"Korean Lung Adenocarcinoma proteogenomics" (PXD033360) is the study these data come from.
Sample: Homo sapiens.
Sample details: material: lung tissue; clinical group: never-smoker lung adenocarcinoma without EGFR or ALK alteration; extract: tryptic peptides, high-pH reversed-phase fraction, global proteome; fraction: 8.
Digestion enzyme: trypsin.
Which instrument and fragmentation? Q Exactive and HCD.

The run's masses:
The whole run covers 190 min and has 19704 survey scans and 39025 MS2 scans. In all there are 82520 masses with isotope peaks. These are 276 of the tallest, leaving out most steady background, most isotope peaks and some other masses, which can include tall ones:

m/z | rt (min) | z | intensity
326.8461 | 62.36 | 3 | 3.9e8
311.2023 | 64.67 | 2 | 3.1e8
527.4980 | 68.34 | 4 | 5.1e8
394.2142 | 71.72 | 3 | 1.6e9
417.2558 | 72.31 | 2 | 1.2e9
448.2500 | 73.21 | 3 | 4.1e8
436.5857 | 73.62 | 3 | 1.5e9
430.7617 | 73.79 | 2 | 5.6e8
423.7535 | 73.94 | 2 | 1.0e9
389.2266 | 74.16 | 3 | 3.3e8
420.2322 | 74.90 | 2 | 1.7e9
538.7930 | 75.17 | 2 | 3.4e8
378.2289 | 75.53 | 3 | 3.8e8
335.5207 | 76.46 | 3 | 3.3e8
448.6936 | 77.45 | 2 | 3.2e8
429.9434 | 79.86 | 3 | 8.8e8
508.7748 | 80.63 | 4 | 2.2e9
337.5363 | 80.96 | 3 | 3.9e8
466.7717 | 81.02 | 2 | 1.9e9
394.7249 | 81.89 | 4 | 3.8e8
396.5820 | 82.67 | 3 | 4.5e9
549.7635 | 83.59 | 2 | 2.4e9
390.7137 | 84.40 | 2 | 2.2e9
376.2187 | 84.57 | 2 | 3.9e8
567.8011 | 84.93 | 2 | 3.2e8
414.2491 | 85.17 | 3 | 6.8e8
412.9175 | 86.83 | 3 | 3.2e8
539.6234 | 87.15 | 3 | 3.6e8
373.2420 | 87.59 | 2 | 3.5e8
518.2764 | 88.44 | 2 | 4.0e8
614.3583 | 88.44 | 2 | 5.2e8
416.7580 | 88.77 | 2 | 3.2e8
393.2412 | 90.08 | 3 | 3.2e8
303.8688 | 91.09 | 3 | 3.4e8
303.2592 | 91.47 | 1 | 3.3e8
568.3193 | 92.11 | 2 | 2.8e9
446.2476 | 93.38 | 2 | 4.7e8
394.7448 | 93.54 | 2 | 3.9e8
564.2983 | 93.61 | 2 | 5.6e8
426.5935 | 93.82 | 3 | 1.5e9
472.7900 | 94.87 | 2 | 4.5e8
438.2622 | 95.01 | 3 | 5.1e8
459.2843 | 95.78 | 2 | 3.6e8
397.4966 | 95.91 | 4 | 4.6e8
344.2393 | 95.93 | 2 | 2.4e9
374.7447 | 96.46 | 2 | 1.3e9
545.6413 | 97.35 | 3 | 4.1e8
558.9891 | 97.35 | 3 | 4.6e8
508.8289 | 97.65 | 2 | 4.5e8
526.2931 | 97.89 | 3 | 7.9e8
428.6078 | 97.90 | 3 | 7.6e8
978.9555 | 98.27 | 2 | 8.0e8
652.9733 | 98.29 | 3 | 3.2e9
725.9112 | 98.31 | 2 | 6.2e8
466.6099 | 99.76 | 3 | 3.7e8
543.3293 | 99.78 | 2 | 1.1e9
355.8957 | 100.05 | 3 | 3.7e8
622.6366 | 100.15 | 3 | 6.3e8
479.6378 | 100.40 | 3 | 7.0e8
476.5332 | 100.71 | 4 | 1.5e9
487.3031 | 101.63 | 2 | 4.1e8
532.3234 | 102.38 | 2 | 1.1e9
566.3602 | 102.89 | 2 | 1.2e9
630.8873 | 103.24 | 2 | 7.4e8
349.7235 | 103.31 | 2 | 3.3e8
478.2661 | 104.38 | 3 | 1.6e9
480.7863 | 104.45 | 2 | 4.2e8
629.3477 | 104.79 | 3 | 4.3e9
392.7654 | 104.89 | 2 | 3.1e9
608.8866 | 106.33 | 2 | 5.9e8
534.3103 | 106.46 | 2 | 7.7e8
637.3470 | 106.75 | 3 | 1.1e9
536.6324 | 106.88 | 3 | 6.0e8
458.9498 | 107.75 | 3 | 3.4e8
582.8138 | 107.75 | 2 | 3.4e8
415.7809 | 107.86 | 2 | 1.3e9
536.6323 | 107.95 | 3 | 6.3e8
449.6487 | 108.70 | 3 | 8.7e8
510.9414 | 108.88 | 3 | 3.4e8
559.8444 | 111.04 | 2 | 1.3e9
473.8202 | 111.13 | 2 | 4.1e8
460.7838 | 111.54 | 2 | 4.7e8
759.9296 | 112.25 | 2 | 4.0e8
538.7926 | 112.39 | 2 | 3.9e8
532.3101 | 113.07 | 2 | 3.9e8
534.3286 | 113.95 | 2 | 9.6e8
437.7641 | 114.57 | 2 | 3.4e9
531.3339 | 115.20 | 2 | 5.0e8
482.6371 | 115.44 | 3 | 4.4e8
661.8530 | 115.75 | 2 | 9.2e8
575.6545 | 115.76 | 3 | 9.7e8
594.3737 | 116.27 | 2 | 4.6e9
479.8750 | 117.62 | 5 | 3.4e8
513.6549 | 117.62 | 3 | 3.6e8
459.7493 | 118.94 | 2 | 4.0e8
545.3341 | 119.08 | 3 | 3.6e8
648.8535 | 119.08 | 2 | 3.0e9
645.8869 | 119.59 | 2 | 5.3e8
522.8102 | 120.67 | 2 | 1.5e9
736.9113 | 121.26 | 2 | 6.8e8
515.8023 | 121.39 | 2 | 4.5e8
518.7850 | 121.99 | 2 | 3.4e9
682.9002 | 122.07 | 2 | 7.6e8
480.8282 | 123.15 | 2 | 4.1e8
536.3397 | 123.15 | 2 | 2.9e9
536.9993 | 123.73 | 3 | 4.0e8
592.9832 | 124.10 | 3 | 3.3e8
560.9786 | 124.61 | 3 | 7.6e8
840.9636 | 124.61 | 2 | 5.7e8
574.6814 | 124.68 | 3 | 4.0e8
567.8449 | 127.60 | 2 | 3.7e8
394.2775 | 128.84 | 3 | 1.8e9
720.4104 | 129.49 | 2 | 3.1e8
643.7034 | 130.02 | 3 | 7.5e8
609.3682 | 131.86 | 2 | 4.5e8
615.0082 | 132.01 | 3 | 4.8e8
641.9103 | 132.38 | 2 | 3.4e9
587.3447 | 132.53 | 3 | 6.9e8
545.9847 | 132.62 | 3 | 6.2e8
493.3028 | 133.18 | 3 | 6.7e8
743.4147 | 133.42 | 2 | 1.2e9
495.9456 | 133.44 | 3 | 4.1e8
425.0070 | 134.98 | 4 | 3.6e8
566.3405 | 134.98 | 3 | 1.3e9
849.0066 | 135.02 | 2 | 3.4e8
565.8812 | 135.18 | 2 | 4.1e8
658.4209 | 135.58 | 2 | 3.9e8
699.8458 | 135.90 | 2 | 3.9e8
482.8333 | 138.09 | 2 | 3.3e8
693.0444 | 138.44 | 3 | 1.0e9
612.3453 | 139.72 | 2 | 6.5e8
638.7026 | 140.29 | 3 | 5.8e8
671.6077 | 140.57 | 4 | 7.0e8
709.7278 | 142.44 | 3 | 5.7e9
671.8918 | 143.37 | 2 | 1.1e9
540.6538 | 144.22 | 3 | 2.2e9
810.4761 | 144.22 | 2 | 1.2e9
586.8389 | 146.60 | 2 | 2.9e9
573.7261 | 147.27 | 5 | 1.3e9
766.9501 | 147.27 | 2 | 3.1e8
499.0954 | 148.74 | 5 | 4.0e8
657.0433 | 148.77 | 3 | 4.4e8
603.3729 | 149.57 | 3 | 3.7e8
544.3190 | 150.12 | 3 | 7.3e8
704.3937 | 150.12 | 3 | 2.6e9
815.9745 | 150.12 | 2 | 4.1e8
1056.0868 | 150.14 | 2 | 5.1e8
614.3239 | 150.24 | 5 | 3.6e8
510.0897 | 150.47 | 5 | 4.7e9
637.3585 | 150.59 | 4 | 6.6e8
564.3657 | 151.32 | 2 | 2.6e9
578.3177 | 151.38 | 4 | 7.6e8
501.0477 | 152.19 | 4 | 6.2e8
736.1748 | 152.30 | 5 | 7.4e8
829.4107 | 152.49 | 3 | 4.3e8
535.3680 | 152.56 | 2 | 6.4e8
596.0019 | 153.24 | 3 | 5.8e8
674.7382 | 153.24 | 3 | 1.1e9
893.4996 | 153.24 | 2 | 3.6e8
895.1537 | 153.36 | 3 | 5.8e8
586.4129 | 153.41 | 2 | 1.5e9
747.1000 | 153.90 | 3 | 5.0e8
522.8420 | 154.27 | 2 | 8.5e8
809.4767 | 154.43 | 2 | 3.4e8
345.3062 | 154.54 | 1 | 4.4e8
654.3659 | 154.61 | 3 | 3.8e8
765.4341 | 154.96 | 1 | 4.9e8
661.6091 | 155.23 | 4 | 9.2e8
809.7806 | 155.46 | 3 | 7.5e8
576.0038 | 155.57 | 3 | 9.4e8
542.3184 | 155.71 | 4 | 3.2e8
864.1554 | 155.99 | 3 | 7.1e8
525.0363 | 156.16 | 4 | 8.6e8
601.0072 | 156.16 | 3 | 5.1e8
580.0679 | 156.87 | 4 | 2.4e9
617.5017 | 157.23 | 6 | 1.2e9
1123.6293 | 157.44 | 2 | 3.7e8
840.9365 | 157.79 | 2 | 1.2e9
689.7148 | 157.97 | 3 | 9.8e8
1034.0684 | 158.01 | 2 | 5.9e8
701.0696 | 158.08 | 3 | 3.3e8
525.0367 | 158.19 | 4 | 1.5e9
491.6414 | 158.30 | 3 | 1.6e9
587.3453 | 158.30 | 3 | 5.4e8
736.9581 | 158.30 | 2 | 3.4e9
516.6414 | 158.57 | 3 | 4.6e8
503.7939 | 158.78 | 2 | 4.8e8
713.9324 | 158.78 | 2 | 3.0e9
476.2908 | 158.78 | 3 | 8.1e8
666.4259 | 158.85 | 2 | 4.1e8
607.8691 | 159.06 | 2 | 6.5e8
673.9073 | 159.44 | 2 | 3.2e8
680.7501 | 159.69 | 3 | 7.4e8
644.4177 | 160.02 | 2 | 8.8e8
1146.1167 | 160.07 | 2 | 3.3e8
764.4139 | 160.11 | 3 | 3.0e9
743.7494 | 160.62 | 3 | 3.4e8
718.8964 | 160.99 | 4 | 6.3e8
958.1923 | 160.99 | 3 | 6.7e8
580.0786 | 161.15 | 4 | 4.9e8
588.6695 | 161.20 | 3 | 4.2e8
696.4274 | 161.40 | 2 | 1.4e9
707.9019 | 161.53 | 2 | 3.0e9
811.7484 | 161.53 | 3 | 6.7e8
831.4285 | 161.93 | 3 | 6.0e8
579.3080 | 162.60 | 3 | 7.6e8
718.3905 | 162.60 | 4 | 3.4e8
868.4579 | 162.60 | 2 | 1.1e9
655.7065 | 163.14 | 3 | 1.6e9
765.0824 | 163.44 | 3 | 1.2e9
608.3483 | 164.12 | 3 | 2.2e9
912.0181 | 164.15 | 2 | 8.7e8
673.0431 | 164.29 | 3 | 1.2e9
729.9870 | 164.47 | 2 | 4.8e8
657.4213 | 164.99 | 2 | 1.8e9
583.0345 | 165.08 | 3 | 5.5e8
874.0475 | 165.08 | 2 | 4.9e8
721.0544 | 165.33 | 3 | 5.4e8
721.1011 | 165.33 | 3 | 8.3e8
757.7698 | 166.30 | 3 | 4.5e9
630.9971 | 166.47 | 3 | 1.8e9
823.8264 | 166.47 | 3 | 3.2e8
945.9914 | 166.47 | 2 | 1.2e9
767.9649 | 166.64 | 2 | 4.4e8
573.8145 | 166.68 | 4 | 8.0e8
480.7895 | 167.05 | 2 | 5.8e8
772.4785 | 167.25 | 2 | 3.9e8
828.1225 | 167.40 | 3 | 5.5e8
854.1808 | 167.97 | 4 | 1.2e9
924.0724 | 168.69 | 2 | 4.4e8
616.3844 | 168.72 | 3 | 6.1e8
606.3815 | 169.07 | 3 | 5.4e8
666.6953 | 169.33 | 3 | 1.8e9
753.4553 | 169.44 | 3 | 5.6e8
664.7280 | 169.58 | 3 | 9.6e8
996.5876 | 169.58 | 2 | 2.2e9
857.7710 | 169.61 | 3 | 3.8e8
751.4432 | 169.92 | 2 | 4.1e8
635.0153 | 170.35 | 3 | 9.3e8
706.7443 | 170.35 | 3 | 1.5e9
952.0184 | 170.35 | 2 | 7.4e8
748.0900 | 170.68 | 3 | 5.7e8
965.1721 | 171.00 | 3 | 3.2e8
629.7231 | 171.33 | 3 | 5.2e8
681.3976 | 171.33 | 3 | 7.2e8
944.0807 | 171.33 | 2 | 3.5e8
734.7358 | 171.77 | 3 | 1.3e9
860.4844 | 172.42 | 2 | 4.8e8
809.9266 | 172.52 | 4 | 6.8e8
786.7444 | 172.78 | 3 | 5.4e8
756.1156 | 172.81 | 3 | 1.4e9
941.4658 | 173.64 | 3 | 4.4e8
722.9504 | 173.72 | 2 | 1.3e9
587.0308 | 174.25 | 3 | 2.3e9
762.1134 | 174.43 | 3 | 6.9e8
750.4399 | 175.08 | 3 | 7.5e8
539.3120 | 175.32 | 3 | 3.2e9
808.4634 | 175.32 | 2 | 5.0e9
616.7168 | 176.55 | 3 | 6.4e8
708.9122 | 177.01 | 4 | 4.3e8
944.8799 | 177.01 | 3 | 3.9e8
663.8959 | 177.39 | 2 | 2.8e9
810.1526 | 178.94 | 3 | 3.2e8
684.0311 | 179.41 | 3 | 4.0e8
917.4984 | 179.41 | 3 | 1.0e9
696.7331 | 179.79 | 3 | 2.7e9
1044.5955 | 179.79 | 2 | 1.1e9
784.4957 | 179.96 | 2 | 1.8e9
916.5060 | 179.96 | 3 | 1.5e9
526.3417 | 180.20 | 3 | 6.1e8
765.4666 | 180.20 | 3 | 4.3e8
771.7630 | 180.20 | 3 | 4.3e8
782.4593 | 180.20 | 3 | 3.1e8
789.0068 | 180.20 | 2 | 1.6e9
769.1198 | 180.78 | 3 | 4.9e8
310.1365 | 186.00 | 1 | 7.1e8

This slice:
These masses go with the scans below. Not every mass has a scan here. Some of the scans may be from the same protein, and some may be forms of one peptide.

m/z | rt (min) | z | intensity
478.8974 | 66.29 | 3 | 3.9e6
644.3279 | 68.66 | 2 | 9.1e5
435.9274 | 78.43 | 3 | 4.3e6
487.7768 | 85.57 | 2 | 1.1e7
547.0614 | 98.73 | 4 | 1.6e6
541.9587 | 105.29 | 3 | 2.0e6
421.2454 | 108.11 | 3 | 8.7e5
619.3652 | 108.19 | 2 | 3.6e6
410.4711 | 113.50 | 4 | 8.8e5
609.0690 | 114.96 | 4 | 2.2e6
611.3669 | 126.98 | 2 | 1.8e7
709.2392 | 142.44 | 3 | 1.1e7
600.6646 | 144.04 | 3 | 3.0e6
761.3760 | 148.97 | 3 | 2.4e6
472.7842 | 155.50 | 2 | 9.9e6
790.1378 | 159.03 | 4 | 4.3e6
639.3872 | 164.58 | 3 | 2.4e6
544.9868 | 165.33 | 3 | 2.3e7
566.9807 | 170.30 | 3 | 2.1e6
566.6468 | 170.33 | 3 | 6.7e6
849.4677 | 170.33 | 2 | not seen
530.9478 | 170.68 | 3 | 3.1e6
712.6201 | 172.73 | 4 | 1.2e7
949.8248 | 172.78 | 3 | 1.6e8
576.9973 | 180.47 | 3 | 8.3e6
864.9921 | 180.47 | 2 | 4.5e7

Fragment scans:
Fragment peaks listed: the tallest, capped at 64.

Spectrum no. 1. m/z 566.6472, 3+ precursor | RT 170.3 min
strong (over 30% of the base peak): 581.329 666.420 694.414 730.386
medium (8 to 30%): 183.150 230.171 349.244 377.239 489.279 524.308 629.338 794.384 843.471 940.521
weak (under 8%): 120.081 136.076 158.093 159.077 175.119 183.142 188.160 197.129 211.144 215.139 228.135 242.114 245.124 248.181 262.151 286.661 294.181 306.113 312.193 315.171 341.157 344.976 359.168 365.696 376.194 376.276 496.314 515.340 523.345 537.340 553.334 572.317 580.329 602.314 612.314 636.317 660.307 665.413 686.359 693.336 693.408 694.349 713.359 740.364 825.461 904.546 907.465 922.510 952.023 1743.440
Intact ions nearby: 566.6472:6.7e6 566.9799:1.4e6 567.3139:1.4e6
Plausible peptides:
1) (tmt)-FFGLPITGM(ox)LNSR - 99%
Annotation:
120.081 imm. F
158.093 y1-NH3
159.077 internal TG
175.119 y1
183.150 internal LP-CO
197.129 internal IT-H2O
211.144 internal LP
215.139 internal IT
228.135 internal LN
230.171 whole tag
245.124 y2-NH3
262.151 y2
294.181 internal PIT-H2O
306.113 internal TGM(ox)
312.193 internal PIT
349.244 a1
359.168 y3-NH3
376.194 y3
377.239 b1
489.279 y4
496.314 a2
524.308 b2
553.334 a3
572.317 y5-CH4SO
581.329 b3
629.338 y6-CH4SO
636.317 y5
666.420 a4
693.336 y6
694.414 b4
730.386 y7-CH4SO
794.384 y7
843.471 y8-CH4SO
904.546 b6
907.465 y8
940.521 y9-CH4SO

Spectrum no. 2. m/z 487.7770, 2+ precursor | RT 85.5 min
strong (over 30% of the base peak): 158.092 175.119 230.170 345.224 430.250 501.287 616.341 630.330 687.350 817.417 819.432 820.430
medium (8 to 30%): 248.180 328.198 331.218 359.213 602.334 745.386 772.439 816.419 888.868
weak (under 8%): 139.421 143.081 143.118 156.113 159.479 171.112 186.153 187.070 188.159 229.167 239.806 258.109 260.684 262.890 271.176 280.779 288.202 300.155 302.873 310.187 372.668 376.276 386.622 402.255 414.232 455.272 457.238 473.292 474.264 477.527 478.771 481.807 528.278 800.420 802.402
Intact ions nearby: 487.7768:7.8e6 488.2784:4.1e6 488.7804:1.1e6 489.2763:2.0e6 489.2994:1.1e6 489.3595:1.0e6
Plausible peptides:
1) (tmt)-EAAEGLR - 99%
Annotation:
143.081 internal AA
143.118 internal GL-CO
158.092 y1-NH3
171.112 internal GL
175.119 y1
187.070 internal EG
230.170 whole tag
258.109 internal AEG
271.176 y2-NH3
288.202 y2
300.155 internal EGL
328.198 y3-NH3
331.218 a1
345.224 y3
359.213 b1
402.255 a2
430.250 b2
457.238 y4-NH3
473.292 a3
474.264 y4
478.771 prec-H2O 2+
501.287 b3
528.278 y5-NH3
602.334 a4
616.341 y6
630.330 b4
687.350 b5

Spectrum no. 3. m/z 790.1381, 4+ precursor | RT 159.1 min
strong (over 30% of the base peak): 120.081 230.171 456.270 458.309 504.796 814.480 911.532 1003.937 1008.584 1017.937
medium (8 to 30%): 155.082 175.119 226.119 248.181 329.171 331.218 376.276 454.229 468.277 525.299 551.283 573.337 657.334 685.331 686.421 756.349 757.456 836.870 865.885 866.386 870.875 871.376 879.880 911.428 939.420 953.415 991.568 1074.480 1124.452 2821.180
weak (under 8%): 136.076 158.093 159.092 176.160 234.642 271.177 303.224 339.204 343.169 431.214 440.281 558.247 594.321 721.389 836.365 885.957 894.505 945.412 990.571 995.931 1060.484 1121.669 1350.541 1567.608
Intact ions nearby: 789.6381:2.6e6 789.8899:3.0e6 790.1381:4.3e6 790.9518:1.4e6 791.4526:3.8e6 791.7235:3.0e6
Plausible peptides:
1) (tmt)-THGC(cam)PEWREEC(cam)SFELPPGALDGLLR at M+2 - 99%
Annotation:
120.081 imm. F
155.082 internal PG
158.093 y1-NH3
159.092 imm. W
175.119 y1
226.119 internal PGA
230.171 whole tag
234.642 b2 2+
271.177 y2-NH3
303.224 a1
331.218 b1
339.204 internal PGAL
343.169 b4 2+
440.281 a2
454.229 internal PGALD
456.270 y9 2+
458.309 y4
468.277 b2
504.796 y10 2+
525.299 b3
551.283 internal PPGALD
573.337 y5
657.334 a4
685.331 b4
686.421 y6
756.349 b10 2+
757.456 y7
814.480 y8
836.365 b11 2+
836.870 b11 2+ iso1
870.875 b12-H2O 2+
871.376 b12-NH3 2+
879.880 b12 2+
894.505 y9-NH3
911.428 b6
911.532 y9
953.415 b13 2+
990.571 y10-H2O
991.568 y10-H2O iso1
1008.584 y10
1017.937 b14 2+
1074.480 b15 2+
1121.669 y11

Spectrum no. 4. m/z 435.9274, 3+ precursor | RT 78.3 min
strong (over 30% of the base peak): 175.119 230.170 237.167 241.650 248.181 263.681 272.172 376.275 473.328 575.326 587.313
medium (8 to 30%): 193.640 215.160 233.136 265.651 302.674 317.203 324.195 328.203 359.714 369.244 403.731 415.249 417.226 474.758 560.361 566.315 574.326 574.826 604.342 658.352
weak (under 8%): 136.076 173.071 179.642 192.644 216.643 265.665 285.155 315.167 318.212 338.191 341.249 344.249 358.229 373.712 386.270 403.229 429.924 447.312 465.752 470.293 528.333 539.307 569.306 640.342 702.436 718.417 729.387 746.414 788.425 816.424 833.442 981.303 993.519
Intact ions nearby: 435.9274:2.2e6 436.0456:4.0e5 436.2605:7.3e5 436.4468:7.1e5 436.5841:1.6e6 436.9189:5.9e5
Plausible peptides:
1) (tmt)-RW(diox)AASPK(tmt) - 90%
Annotation:
193.640 b1 2+
230.170 whole tag
237.167 y2 2+
272.172 y3-NH3 2+
302.674 b2 2+
338.191 b3 2+
373.712 b4 2+
376.275 y1
386.270 b1
417.226 b5 2+
429.924 prec-H2O 3+
465.752 b6 2+
473.328 y2
560.361 y3
587.313 b2-NH3
604.342 b2
658.352 b3-NH3
702.436 y5
718.417 a4
729.387 b4-NH3
746.414 b4
816.424 b5-NH3
833.442 b5

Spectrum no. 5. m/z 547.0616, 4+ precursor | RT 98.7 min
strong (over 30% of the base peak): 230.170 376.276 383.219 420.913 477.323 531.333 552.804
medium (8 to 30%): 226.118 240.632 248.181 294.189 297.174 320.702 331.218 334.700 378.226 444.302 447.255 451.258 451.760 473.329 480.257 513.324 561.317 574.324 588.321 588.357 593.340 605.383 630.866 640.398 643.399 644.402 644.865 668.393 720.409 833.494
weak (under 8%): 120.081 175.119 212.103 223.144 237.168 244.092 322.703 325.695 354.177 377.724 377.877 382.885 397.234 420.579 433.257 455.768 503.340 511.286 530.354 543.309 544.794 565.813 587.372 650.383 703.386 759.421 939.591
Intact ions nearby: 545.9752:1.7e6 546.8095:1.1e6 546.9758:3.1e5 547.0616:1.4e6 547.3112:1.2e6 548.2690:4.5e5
Plausible peptides:
1) (tmt)-TLSHPQQM(ox)ALLDQTK(tmt) - 90%
Annotation:
226.118 internal PQ
230.170 whole tag
244.092 internal DQ
294.189 y3-H2O 2+
325.695 b4-H2O 2+
331.218 b1
334.700 b4 2+
354.177 internal PQQ
376.276 y1
444.302 b2
447.255 b6 2+
477.323 y2
503.340 a3
511.286 b7 2+
513.324 b3-H2O
531.333 b3
587.372 y3-H2O
588.357 y3-NH3
605.383 y3
640.398 a4
650.383 b4-H2O
668.393 b4
703.386 y4-NH3
720.409 y4
759.421 y11 2+
833.494 y5

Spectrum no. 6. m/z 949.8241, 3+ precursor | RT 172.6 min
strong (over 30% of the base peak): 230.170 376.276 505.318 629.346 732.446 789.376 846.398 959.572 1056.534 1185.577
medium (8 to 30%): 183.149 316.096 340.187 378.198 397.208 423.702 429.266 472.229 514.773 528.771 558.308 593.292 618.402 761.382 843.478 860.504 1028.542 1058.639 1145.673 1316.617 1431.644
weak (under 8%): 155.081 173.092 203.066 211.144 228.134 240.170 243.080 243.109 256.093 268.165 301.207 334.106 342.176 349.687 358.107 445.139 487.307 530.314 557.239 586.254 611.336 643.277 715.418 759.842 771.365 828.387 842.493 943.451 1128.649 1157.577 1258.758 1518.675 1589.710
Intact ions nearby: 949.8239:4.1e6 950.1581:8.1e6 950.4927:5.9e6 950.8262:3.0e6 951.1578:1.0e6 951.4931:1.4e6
Plausible peptides:
1) (tmt)-AQEAC(cam)GPLEMDSALSVVQNLEK(tmt) - 99%
Annotation:
155.081 internal GP
183.149 internal PL-CO
203.066 internal DS
211.144 internal PL
228.134 internal VQ
230.170 whole tag
243.109 internal QN
268.165 internal GPL
301.207 b1
316.096 internal MDS-H2O
334.106 internal MDS
340.187 internal PLE
342.176 internal VQN
376.276 y1
397.208 internal GPLE
429.266 b2
487.307 y2-H2O
505.318 y2
530.314 a3
558.308 b3
586.254 internal PLEMD
611.336 b4-H2O
618.402 y3
629.346 b4
715.418 y4-NH3
732.446 y4
761.382 a5
771.365 b5-H2O
789.376 b5
828.387 b6-H2O
842.493 y5-H2O
843.478 y5-NH3
846.398 b6
860.504 y5
943.451 b7
959.572 y6
1028.542 a8
1056.534 b8
1058.639 y7
1128.649 y8-NH3
1145.673 y8
1157.577 a9
1185.577 b9
1258.758 y9
1316.617 b10
1431.644 b11
1518.675 b12
1589.710 b13

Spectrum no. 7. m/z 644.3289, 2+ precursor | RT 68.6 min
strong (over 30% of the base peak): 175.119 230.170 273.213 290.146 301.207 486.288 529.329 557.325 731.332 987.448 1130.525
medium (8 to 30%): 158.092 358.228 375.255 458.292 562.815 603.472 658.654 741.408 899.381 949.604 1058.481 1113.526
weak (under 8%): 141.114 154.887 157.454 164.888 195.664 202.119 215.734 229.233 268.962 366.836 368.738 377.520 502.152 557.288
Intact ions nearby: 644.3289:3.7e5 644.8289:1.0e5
Plausible peptides:
1) (tmt)-AGQAPSQEDR - 99%
Annotation:
158.092 y1-NH3
175.119 y1
230.170 whole tag
273.213 a1
290.146 y2
301.207 b1
358.228 b2
458.292 a3
486.288 b3
529.329 a4
557.325 b4
731.332 y6
741.408 b6
987.448 y9

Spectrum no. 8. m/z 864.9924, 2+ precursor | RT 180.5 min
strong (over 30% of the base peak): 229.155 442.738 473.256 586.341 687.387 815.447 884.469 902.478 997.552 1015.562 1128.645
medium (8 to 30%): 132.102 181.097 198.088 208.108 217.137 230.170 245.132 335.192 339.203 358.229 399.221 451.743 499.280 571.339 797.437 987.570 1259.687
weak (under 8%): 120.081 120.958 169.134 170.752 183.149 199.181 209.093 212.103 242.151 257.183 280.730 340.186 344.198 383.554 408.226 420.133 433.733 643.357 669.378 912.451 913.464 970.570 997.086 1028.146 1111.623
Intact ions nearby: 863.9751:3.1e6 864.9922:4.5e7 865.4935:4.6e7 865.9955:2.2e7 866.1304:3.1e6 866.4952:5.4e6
Plausible peptides:
1) (tmt)-QDLTQSLIMIQPI - 99%
Annotation:
132.102 y1
217.137 internal IM-CO
229.155 y2
230.170 whole tag
242.151 internal IQ
245.132 internal IM
339.203 y3-H2O
340.186 y3-NH3
358.229 b1
473.256 b2
586.341 b3
669.378 b4-H2O
687.387 b4
797.437 b5-H2O
815.447 b5
884.469 b6-H2O
902.478 b6
987.570 a7
997.552 b7-H2O
1015.562 b7
1111.623 b8-NH3
1128.645 b8
1259.687 b9

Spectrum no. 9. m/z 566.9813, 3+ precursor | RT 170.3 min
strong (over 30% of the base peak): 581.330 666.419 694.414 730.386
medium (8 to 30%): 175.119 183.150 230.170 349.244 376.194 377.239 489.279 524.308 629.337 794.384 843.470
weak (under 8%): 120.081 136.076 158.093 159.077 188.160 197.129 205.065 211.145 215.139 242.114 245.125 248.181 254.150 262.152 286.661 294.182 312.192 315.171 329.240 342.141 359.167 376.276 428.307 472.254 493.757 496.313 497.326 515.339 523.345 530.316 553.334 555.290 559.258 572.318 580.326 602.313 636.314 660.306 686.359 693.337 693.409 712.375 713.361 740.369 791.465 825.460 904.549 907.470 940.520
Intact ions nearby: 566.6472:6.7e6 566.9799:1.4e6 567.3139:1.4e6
Plausible peptides:
1) (tmt)-FFGLPITGM(ox)LNSR at M+1 - 99%
Annotation:
120.081 imm. F
158.093 y1-NH3
159.077 internal TG
175.119 y1
183.150 internal LP-CO
197.129 internal IT-H2O
205.065 internal GM(ox)
211.145 internal LP
215.139 internal IT
230.170 whole tag
245.125 y2-NH3
262.152 y2
294.182 internal PIT-H2O
312.192 internal PIT
349.244 a1
359.167 y3-NH3
376.194 y3
377.239 b1
472.254 y4-NH3
489.279 y4
493.757 y9-H2O 2+
496.313 a2
524.308 b2
553.334 a3
572.318 y5-CH4SO
581.330 b3
629.337 y6-CH4SO
636.314 y5
666.419 a4
693.337 y6
694.414 b4
730.386 y7-CH4SO
791.465 b5
794.384 y7
843.470 y8-CH4SO
904.549 b6
907.470 y8
940.520 y9-CH4SO

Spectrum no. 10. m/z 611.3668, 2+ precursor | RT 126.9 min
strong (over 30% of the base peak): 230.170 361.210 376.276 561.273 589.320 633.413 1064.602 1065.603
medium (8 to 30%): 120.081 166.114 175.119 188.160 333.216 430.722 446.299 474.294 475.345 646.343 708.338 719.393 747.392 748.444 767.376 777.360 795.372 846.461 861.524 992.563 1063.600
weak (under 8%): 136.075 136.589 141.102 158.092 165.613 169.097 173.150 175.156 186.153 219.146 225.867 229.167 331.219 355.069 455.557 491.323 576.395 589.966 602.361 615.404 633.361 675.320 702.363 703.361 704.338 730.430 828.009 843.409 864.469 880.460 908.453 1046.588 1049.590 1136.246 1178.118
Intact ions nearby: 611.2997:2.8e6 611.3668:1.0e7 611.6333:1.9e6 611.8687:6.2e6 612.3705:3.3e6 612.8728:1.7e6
Plausible peptides:
1) (tmt)-MLDGTVK(tmt) - 99%
Annotation:
230.170 whole tag
333.216 a1
361.210 b1
376.276 y1
446.299 a2
474.294 b2
475.345 y2
576.395 y3
589.320 b3
602.361 prec-H2O 2+
615.404 y4-H2O
633.413 y4
646.343 b4
719.393 a5
730.430 y5-H2O
747.392 b5
748.444 y5
846.461 b6
861.524 y6

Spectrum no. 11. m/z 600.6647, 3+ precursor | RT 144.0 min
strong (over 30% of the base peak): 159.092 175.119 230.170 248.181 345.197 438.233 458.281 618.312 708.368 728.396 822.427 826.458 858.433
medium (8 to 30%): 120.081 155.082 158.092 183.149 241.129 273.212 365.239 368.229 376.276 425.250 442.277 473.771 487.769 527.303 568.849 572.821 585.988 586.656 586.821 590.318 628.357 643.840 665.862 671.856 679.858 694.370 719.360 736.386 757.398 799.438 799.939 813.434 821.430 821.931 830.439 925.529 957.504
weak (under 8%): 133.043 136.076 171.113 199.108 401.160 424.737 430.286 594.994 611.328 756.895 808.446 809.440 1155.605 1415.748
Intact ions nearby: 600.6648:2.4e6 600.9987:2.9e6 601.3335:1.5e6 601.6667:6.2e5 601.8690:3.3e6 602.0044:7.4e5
Plausible peptides:
1) (tmt)-DLC(cam)TRVPTWGPLR - 99%
Annotation:
133.043 imm. C(cam)
155.082 internal GP
158.092 y1-NH3
159.092 imm. W
171.113 internal PT-CO
175.119 y1
199.108 internal PT
230.170 whole tag
345.197 b1
368.229 y3-NH3
425.250 y4-NH3
430.286 a2
438.233 b5 2+
442.277 y4
458.281 b2
487.769 b6 2+
586.821 b8 2+
590.318 a3
594.994 prec-NH3 3+
611.328 y5-NH3
618.312 b3
628.357 y5
671.856 y11 2+
679.858 b9 2+
708.368 b10 2+
719.360 b4
728.396 y12 2+
756.895 b11 2+
808.446 y7-H2O
813.434 b12 2+
826.458 y7
858.433 b5-NH3
925.529 y8
957.504 b6-NH3
1155.605 b8-NH3

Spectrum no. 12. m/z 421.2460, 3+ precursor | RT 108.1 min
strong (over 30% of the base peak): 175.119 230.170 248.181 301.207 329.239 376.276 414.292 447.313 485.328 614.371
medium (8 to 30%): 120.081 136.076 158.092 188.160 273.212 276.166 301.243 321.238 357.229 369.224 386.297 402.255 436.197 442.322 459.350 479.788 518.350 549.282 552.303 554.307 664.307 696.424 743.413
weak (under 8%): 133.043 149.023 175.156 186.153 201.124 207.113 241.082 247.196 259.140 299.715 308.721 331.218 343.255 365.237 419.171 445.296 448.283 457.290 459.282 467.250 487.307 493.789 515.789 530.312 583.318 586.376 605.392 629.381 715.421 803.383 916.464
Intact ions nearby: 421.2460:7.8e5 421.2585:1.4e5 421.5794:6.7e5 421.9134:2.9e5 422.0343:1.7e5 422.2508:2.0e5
Plausible peptides:
1) (tmt)-VLRDLC(cam)TR - 99%
Annotation:
133.043 imm. C(cam)
158.092 y1-NH3
175.119 y1
230.170 whole tag
259.140 y2-NH3
276.166 y2
299.715 b3 2+
301.243 a1
329.239 b1
357.229 b4 2+
419.171 y3-NH3
436.197 y3
442.322 b2
467.250 y7 2+
493.789 b6 2+
549.282 y4
664.307 y5
696.424 b4-NH3
803.383 y6-NH3
916.464 y7-NH3

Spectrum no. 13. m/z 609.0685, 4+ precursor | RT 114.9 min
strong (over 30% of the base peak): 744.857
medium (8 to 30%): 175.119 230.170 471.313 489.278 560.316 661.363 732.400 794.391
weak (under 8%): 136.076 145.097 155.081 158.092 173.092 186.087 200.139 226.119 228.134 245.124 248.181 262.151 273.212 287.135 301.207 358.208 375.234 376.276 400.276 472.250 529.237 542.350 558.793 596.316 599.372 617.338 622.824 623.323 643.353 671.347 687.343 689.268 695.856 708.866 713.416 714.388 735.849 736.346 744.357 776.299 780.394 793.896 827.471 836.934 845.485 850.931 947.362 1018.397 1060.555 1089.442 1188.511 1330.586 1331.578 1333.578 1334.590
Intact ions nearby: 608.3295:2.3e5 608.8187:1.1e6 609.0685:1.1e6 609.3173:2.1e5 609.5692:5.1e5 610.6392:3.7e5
Plausible peptides:
1) (tmt)-AVAAGNSC(cam)RQEDVIATANLSR at M+1 - 99%
Annotation:
145.097 internal AT-CO
155.081 internal AT-H2O
158.092 y1-NH3
173.092 internal AT
175.119 y1
186.087 internal AN
200.139 internal NL-CO
228.134 internal NL
230.170 whole tag
245.124 y2-NH3
262.151 y2
273.212 a1
287.135 internal TAN
301.207 b1
358.208 y3-NH3
375.234 y3
400.276 b2
471.313 b3
472.250 y4-NH3
489.278 y4
529.237 internal RQED
542.350 b4
558.793 b9 2+
560.316 y5
599.372 b5
622.824 b10 2+
623.323 b10 2+ iso1
643.353 y6-H2O
661.363 y6
687.343 b11 2+
713.416 b6
714.388 y7-H2O
732.400 y7
735.849 b12-H2O 2+
736.346 b12-NH3 2+
744.857 b12 2+
794.391 b13 2+
827.471 y8-H2O
845.485 y8
850.931 b14 2+

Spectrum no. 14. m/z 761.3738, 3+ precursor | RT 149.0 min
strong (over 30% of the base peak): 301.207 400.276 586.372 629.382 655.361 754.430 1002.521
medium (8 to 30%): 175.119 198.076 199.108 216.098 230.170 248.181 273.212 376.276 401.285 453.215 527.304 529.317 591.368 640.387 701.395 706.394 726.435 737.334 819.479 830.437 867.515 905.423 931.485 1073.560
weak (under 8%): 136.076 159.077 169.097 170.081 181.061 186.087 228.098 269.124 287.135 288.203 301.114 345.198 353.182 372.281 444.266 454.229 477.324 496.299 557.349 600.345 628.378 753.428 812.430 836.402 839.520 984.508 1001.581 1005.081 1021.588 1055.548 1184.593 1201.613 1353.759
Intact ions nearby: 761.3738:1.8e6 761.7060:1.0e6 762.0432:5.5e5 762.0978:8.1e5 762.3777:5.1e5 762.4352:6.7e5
Plausible peptides:
1) (tmt)-AVEGC(triox)VSASQAATEDGQLLR - 90%
Annotation:
159.077 internal SA
175.119 y1
186.087 internal GQ
216.098 internal SQ
230.170 whole tag
269.124 internal ASQ-H2O
273.212 a1
287.135 internal ASQ
288.203 y2
301.114 internal DGQ
301.207 b1
372.281 a2
400.276 b2
401.285 y3
529.317 b3
586.372 y5
701.395 y6
737.334 b5
812.430 y7-H2O
830.437 y7
836.402 b6
905.423 b7-H2O
931.485 y8
984.508 y9-H2O
1002.521 y9
1055.548 y10-H2O
1073.560 y10
1184.593 y11-NH3
1201.613 y11

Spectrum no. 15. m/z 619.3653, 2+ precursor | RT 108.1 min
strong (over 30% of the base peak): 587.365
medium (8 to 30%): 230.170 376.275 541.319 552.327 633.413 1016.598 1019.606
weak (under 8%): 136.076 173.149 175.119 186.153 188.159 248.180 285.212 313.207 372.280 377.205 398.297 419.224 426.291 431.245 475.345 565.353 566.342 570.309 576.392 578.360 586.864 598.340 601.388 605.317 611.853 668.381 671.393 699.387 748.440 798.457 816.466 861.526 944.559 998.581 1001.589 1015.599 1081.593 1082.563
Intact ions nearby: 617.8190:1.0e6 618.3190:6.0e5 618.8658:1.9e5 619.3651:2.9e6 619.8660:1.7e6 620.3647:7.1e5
Against scan 10, this peptide measures about 16.00 Da heavier. The peaks in common include that scan's y1, y2, y3, y4, y5 and y6. Shifted by that mass: scan 10's b1 to 377.205, b3 to 605.317.
Plausible peptides:
1) (tmt)-M(ox)LDGTVK(tmt) - 99%
Annotation:
230.170 whole tag
376.275 y1
377.205 b1
426.291 b2-CH4SO
475.345 y2
541.319 b3-CH4SO
576.392 y3
587.365 prec-CH4SO 2+
598.340 b4-CH4SO
605.317 b3
633.413 y4
699.387 b5-CH4SO
748.440 y5
798.457 b6-CH4SO
861.526 y6

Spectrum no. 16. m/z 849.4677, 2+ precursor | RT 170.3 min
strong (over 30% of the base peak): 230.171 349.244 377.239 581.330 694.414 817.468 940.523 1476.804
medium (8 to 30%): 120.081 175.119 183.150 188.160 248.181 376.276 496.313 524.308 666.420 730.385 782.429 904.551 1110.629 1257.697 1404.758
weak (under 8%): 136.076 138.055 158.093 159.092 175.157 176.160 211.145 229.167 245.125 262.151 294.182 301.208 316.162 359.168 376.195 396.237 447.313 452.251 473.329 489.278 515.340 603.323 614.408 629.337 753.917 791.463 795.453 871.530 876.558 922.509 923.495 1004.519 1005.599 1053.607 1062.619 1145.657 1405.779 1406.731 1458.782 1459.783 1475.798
Same neutral mass as scan 1, in a different charge state and at about the same time. The peaks in common include scan 1's b2, b3, b4, b6, y1, y2, y3 and y4.
Plausible peptides:
1) (tmt)-FFGLPITGM(ox)LNSR - 99%
Annotation:
120.081 imm. F
158.093 y1-NH3
175.119 y1
230.171 whole tag
245.125 y2-NH3
262.151 y2
349.244 a1
359.168 y3-NH3
376.195 y3
377.239 b1
489.278 y4
496.313 a2
524.308 b2
581.330 b3
629.337 y6-CH4SO
666.420 a4
694.414 b4
730.385 y7-CH4SO
791.463 b5
817.468 prec-CH4SO 2+
876.558 a6
904.551 b6
940.523 y9-CH4SO
1004.519 y9
1005.599 b7
1053.607 y10-CH4SO
1062.619 b8
1110.629 y11-CH4SO
1145.657 b9-CH4SO
1257.697 y12-CH4SO

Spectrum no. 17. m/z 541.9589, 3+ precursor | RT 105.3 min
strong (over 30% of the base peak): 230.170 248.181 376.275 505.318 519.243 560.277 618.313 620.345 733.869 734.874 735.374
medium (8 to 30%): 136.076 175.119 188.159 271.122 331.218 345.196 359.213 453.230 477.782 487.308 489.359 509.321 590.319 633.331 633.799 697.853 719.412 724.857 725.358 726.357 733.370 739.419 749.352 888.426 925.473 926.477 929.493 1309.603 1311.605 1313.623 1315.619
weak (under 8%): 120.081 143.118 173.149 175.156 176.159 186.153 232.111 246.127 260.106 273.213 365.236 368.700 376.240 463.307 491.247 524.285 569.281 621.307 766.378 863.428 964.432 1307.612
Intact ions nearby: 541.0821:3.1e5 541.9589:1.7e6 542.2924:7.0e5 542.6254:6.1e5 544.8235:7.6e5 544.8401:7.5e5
Plausible peptides:
1) (tmt)-EC(cam)VMRVDEK(tmt) - 99%
Annotation:
230.170 whole tag
331.218 a1
359.213 b1
376.275 y1
453.230 b5 2+
487.308 y2-H2O
491.247 a2
505.318 y2
519.243 b2
560.277 b7 2+
590.319 a3
618.313 b3
620.345 y3
633.331 y8 2+
719.412 y4
749.352 b4
888.426 b5-NH3

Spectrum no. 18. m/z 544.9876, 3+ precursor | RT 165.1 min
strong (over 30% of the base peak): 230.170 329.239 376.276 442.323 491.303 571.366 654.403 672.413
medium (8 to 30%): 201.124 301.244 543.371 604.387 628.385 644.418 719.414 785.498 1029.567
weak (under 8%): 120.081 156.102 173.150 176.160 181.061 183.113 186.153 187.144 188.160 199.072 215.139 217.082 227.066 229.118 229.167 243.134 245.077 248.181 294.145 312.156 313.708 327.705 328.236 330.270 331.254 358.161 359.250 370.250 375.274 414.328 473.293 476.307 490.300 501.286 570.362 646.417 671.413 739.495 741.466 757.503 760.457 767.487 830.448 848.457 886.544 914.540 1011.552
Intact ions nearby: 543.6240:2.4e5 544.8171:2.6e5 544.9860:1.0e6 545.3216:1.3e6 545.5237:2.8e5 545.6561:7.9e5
Plausible peptides:
1) (tmt)-VLETLEDIDK(tmt) - 99%
Annotation:
187.144 internal TL-CO
201.124 internal DI-CO
215.139 internal TL
217.082 internal ED-CO
227.066 internal ED-H2O
229.118 internal DI
230.170 whole tag
243.134 internal LE
245.077 internal ED
301.244 a1
329.239 b1
358.161 internal LED
359.250 y1-NH3
376.276 y1
414.328 a2
442.323 b2
473.293 y2-H2O
491.303 y2
543.371 a3
571.366 b3
604.387 y3
644.418 a4
654.403 b4-H2O
672.413 b4
719.414 y4
757.503 a5
767.487 b5-H2O
785.498 b5
830.448 y5-H2O
848.457 y5
886.544 a6
914.540 b6
1011.552 b7-H2O
1029.567 b7

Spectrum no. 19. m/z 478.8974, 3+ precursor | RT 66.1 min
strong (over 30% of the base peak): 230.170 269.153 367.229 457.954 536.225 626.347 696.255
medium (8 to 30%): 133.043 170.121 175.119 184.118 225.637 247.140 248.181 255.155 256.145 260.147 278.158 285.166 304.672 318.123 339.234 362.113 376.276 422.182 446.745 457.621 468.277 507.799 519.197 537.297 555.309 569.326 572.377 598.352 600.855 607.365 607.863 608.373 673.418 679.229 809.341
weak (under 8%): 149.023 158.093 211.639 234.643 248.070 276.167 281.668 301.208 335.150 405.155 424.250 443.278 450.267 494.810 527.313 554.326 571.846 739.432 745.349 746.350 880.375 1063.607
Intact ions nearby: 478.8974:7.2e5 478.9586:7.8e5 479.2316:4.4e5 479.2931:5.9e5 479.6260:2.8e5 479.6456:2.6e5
Plausible peptides:
1) (tmt)-HTSALC(cam)NSC(cam)R - 99%
Annotation:
133.043 imm. C(cam)
158.093 y1-NH3
175.119 y1
184.118 b1 2+
225.637 b2-H2O 2+
230.170 whole tag
234.643 b2 2+
248.070 internal SC(cam)
269.153 b3-H2O 2+
278.158 b3 2+
304.672 b4-H2O 2+
318.123 y2-NH3
335.150 y2
339.234 a1
362.113 internal C(cam)NS
367.229 b1
405.155 y3-NH3
422.182 y3
450.267 b2-H2O
468.277 b2
519.197 y4-NH3
527.313 a3
536.225 y4
537.297 b3-H2O
555.309 b3
598.352 a4
626.347 b4
679.229 y5-NH3
696.255 y5
739.432 b5
809.341 y6
880.375 y7

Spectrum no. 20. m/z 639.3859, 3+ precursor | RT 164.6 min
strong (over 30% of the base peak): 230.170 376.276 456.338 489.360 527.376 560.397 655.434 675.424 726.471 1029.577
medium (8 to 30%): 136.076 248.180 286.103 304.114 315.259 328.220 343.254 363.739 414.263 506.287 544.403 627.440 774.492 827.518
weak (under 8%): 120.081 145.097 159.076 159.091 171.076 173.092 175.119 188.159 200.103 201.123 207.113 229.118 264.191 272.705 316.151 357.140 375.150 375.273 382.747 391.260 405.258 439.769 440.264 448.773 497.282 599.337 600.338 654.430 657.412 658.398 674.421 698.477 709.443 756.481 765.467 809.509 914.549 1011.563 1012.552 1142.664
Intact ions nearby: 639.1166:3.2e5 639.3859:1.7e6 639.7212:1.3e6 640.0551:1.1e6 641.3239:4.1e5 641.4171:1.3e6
Plausible peptides:
1) (tmt)-ILAQATSDLVN(deam)AIK(tmt) - 99%
Annotation:
145.097 internal AT-CO
173.092 internal AT
200.103 internal AQ
201.123 internal DL-CO
229.118 internal DL
230.170 whole tag
286.103 internal TSD-H2O
304.114 internal TSD
315.259 a1
316.151 internal SDL
343.254 b1
375.150 internal ATSD
376.276 y1
456.338 b2
489.360 y2
527.376 b3
560.397 y3
627.440 a4
655.434 b4
657.412 y4-H2O
658.398 y4-NH3
675.424 y4
698.477 a5
709.443 b5-NH3
726.471 b5
774.492 y5
809.509 b6-H2O
827.518 b6
914.549 b7
1011.563 b8-H2O
1012.552 b8-NH3
1029.577 b8
1142.664 b9

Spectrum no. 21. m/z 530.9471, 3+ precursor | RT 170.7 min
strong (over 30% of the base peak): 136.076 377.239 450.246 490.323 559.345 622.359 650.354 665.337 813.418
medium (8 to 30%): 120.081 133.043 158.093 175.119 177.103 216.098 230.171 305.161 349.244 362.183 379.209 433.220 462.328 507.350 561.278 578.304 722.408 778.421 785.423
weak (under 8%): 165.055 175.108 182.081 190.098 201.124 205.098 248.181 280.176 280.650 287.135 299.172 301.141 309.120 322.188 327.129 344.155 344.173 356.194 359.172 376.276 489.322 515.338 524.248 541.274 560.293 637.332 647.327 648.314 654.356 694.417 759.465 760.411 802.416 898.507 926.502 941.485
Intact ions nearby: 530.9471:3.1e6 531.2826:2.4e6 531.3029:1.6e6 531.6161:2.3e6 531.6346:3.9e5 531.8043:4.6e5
Plausible peptides:
1) (tmt)-FLC(cam)YLSQAGFR - 99%
Annotation:
120.081 imm. F
133.043 imm. C(cam)
136.076 imm. Y
158.093 y1-NH3
175.119 y1
177.103 internal GF-CO
201.124 internal LS
205.098 internal GF
216.098 internal SQ
230.171 whole tag
287.135 internal SQA
305.161 y2-NH3
322.188 y2
344.155 internal SQAG
349.244 a1
362.183 y3-NH3
377.239 b1
379.209 y3
433.220 y4-NH3
450.246 y4
462.328 a2
490.323 b2
561.278 y5-NH3
578.304 y5
622.359 a3
647.327 y6-H2O
648.314 y6-NH3
650.354 b3
665.337 y6
760.411 y7-H2O
778.421 y7
785.423 a4
813.418 b4
898.507 a5
926.502 b5
941.485 y8

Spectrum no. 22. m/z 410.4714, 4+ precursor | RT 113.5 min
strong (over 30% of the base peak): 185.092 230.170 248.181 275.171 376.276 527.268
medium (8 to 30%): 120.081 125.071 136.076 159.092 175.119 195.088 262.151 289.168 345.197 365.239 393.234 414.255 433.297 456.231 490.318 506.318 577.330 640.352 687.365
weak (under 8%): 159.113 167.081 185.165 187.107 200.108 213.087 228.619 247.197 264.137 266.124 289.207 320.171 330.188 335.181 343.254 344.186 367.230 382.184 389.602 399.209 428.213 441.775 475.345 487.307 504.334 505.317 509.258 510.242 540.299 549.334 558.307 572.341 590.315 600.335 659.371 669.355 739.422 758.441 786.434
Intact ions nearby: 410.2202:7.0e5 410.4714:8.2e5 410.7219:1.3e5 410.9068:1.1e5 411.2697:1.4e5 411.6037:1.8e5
Plausible peptides:
1) (tmt)-DPPSWSVLAGHSR at M+1 - 99%
Annotation:
159.092 imm. W
175.119 y1
200.108 y3 2+
228.619 y4 2+
230.170 whole tag
262.151 y2
264.137 y5 2+
266.124 internal AGH
345.197 b1
382.184 y3-NH3
399.209 y3
414.255 a2
456.231 y4
509.258 y5-H2O
510.242 y5-NH3
527.268 y5
640.352 y6
739.422 y7

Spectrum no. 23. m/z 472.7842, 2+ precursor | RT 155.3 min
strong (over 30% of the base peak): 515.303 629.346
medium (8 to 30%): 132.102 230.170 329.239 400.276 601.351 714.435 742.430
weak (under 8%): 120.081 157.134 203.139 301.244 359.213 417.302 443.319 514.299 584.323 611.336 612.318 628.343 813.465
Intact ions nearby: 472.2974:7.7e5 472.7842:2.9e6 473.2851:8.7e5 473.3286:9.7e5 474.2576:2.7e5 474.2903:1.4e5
Plausible peptides:
1) (tmt)-VADNLAI - 99%
Annotation:
132.102 y1
203.139 y2
230.170 whole tag
301.244 a1
329.239 b1
400.276 b2
515.303 b3
601.351 a4
611.336 b4-H2O
612.318 b4-NH3
629.346 b4
714.435 a5
742.430 b5
813.465 b6

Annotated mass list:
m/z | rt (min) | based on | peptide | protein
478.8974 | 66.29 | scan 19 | (tmt)-HTSALC(cam)NSC(cam)R | TLN1
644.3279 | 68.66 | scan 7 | (tmt)-AGQAPSQEDR | TLN1
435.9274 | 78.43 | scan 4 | (tmt)-RW(diox)AASPK(tmt) | TLN1 (or a close relative)
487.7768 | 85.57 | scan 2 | (tmt)-EAAEGLR | TLN1 (or a close relative)
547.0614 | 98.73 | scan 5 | (tmt)-TLSHPQQM(ox)ALLDQTK(tmt) | TLN1
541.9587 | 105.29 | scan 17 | (tmt)-EC(cam)VMRVDEK(tmt) | TLN1
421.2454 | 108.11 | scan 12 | (tmt)-VLRDLC(cam)TR | ILF3
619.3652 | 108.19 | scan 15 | (tmt)-M(ox)LDGTVK(tmt) | TLN1
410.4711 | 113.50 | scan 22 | (tmt)-DPPSWSVLAGHSR at M+1 | TLN1
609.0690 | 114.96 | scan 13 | (tmt)-AVAAGNSC(cam)RQEDVIATANLSR at M+1 | TLN1 (or a close relative)
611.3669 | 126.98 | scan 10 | (tmt)-MLDGTVK(tmt) | TLN1
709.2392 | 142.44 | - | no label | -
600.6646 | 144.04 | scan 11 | (tmt)-DLC(cam)TRVPTWGPLR | ILF3
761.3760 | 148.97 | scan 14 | (tmt)-AVEGC(triox)VSASQAATEDGQLLR | TLN1
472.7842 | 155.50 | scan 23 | (tmt)-VADNLAI | ILF3
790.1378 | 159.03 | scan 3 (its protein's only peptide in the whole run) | (tmt)-THGC(cam)PEWREEC(cam)SFELPPGALDGLLR at M+2 | RAB11FIP5 (rests on one peptide)
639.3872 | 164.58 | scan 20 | (tmt)-ILAQATSDLVN(deam)AIK(tmt) | TLN1
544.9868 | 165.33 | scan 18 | (tmt)-VLETLEDIDK(tmt) | RCN1
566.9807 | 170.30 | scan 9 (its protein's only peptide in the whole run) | (tmt)-FFGLPITGM(ox)LNSR at M+1 | MMP7 (rests on one peptide)
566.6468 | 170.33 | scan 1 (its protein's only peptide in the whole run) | (tmt)-FFGLPITGM(ox)LNSR | MMP7 (rests on one peptide)
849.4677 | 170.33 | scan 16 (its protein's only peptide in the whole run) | (tmt)-FFGLPITGM(ox)LNSR | MMP7 (rests on one peptide)
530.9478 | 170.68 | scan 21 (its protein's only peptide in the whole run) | (tmt)-FLC(cam)YLSQAGFR | TRMT1L (rests on one peptide)
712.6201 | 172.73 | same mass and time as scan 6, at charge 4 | (tmt)-AQEAC(cam)GPLEMDSALSVVQNLEK(tmt) | TLN1
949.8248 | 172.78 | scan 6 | (tmt)-AQEAC(cam)GPLEMDSALSVVQNLEK(tmt) | TLN1
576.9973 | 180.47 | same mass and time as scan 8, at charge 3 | (tmt)-QDLTQSLIMIQPI | SEC23A (or a close relative)
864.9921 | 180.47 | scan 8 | (tmt)-QDLTQSLIMIQPI | SEC23A (or a close relative)

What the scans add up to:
- Scans 2, 4, 5, 6, 7, 10, 13, 14, 15, 17, 19, 20 and 22: 12 peptides of Talin-1 (TLN1, Q9Y490). These scans cover residues 92-98, 335-343, 358-364, 746-765, 828-841, 892-898, 1041-1062, 1289-1298, 1501-1510, 1626-1638, 1752-1766 and 2189-2209 of its 2541 residues. 3 of the peptides could also come from a close relative.
- Scans 11, 12 and 23: 3 peptides of Interleukin enhancer-binding factor 3 (ILF3, Q12906). These scans cover residues 128-134 and 232-247 of its 894 residues.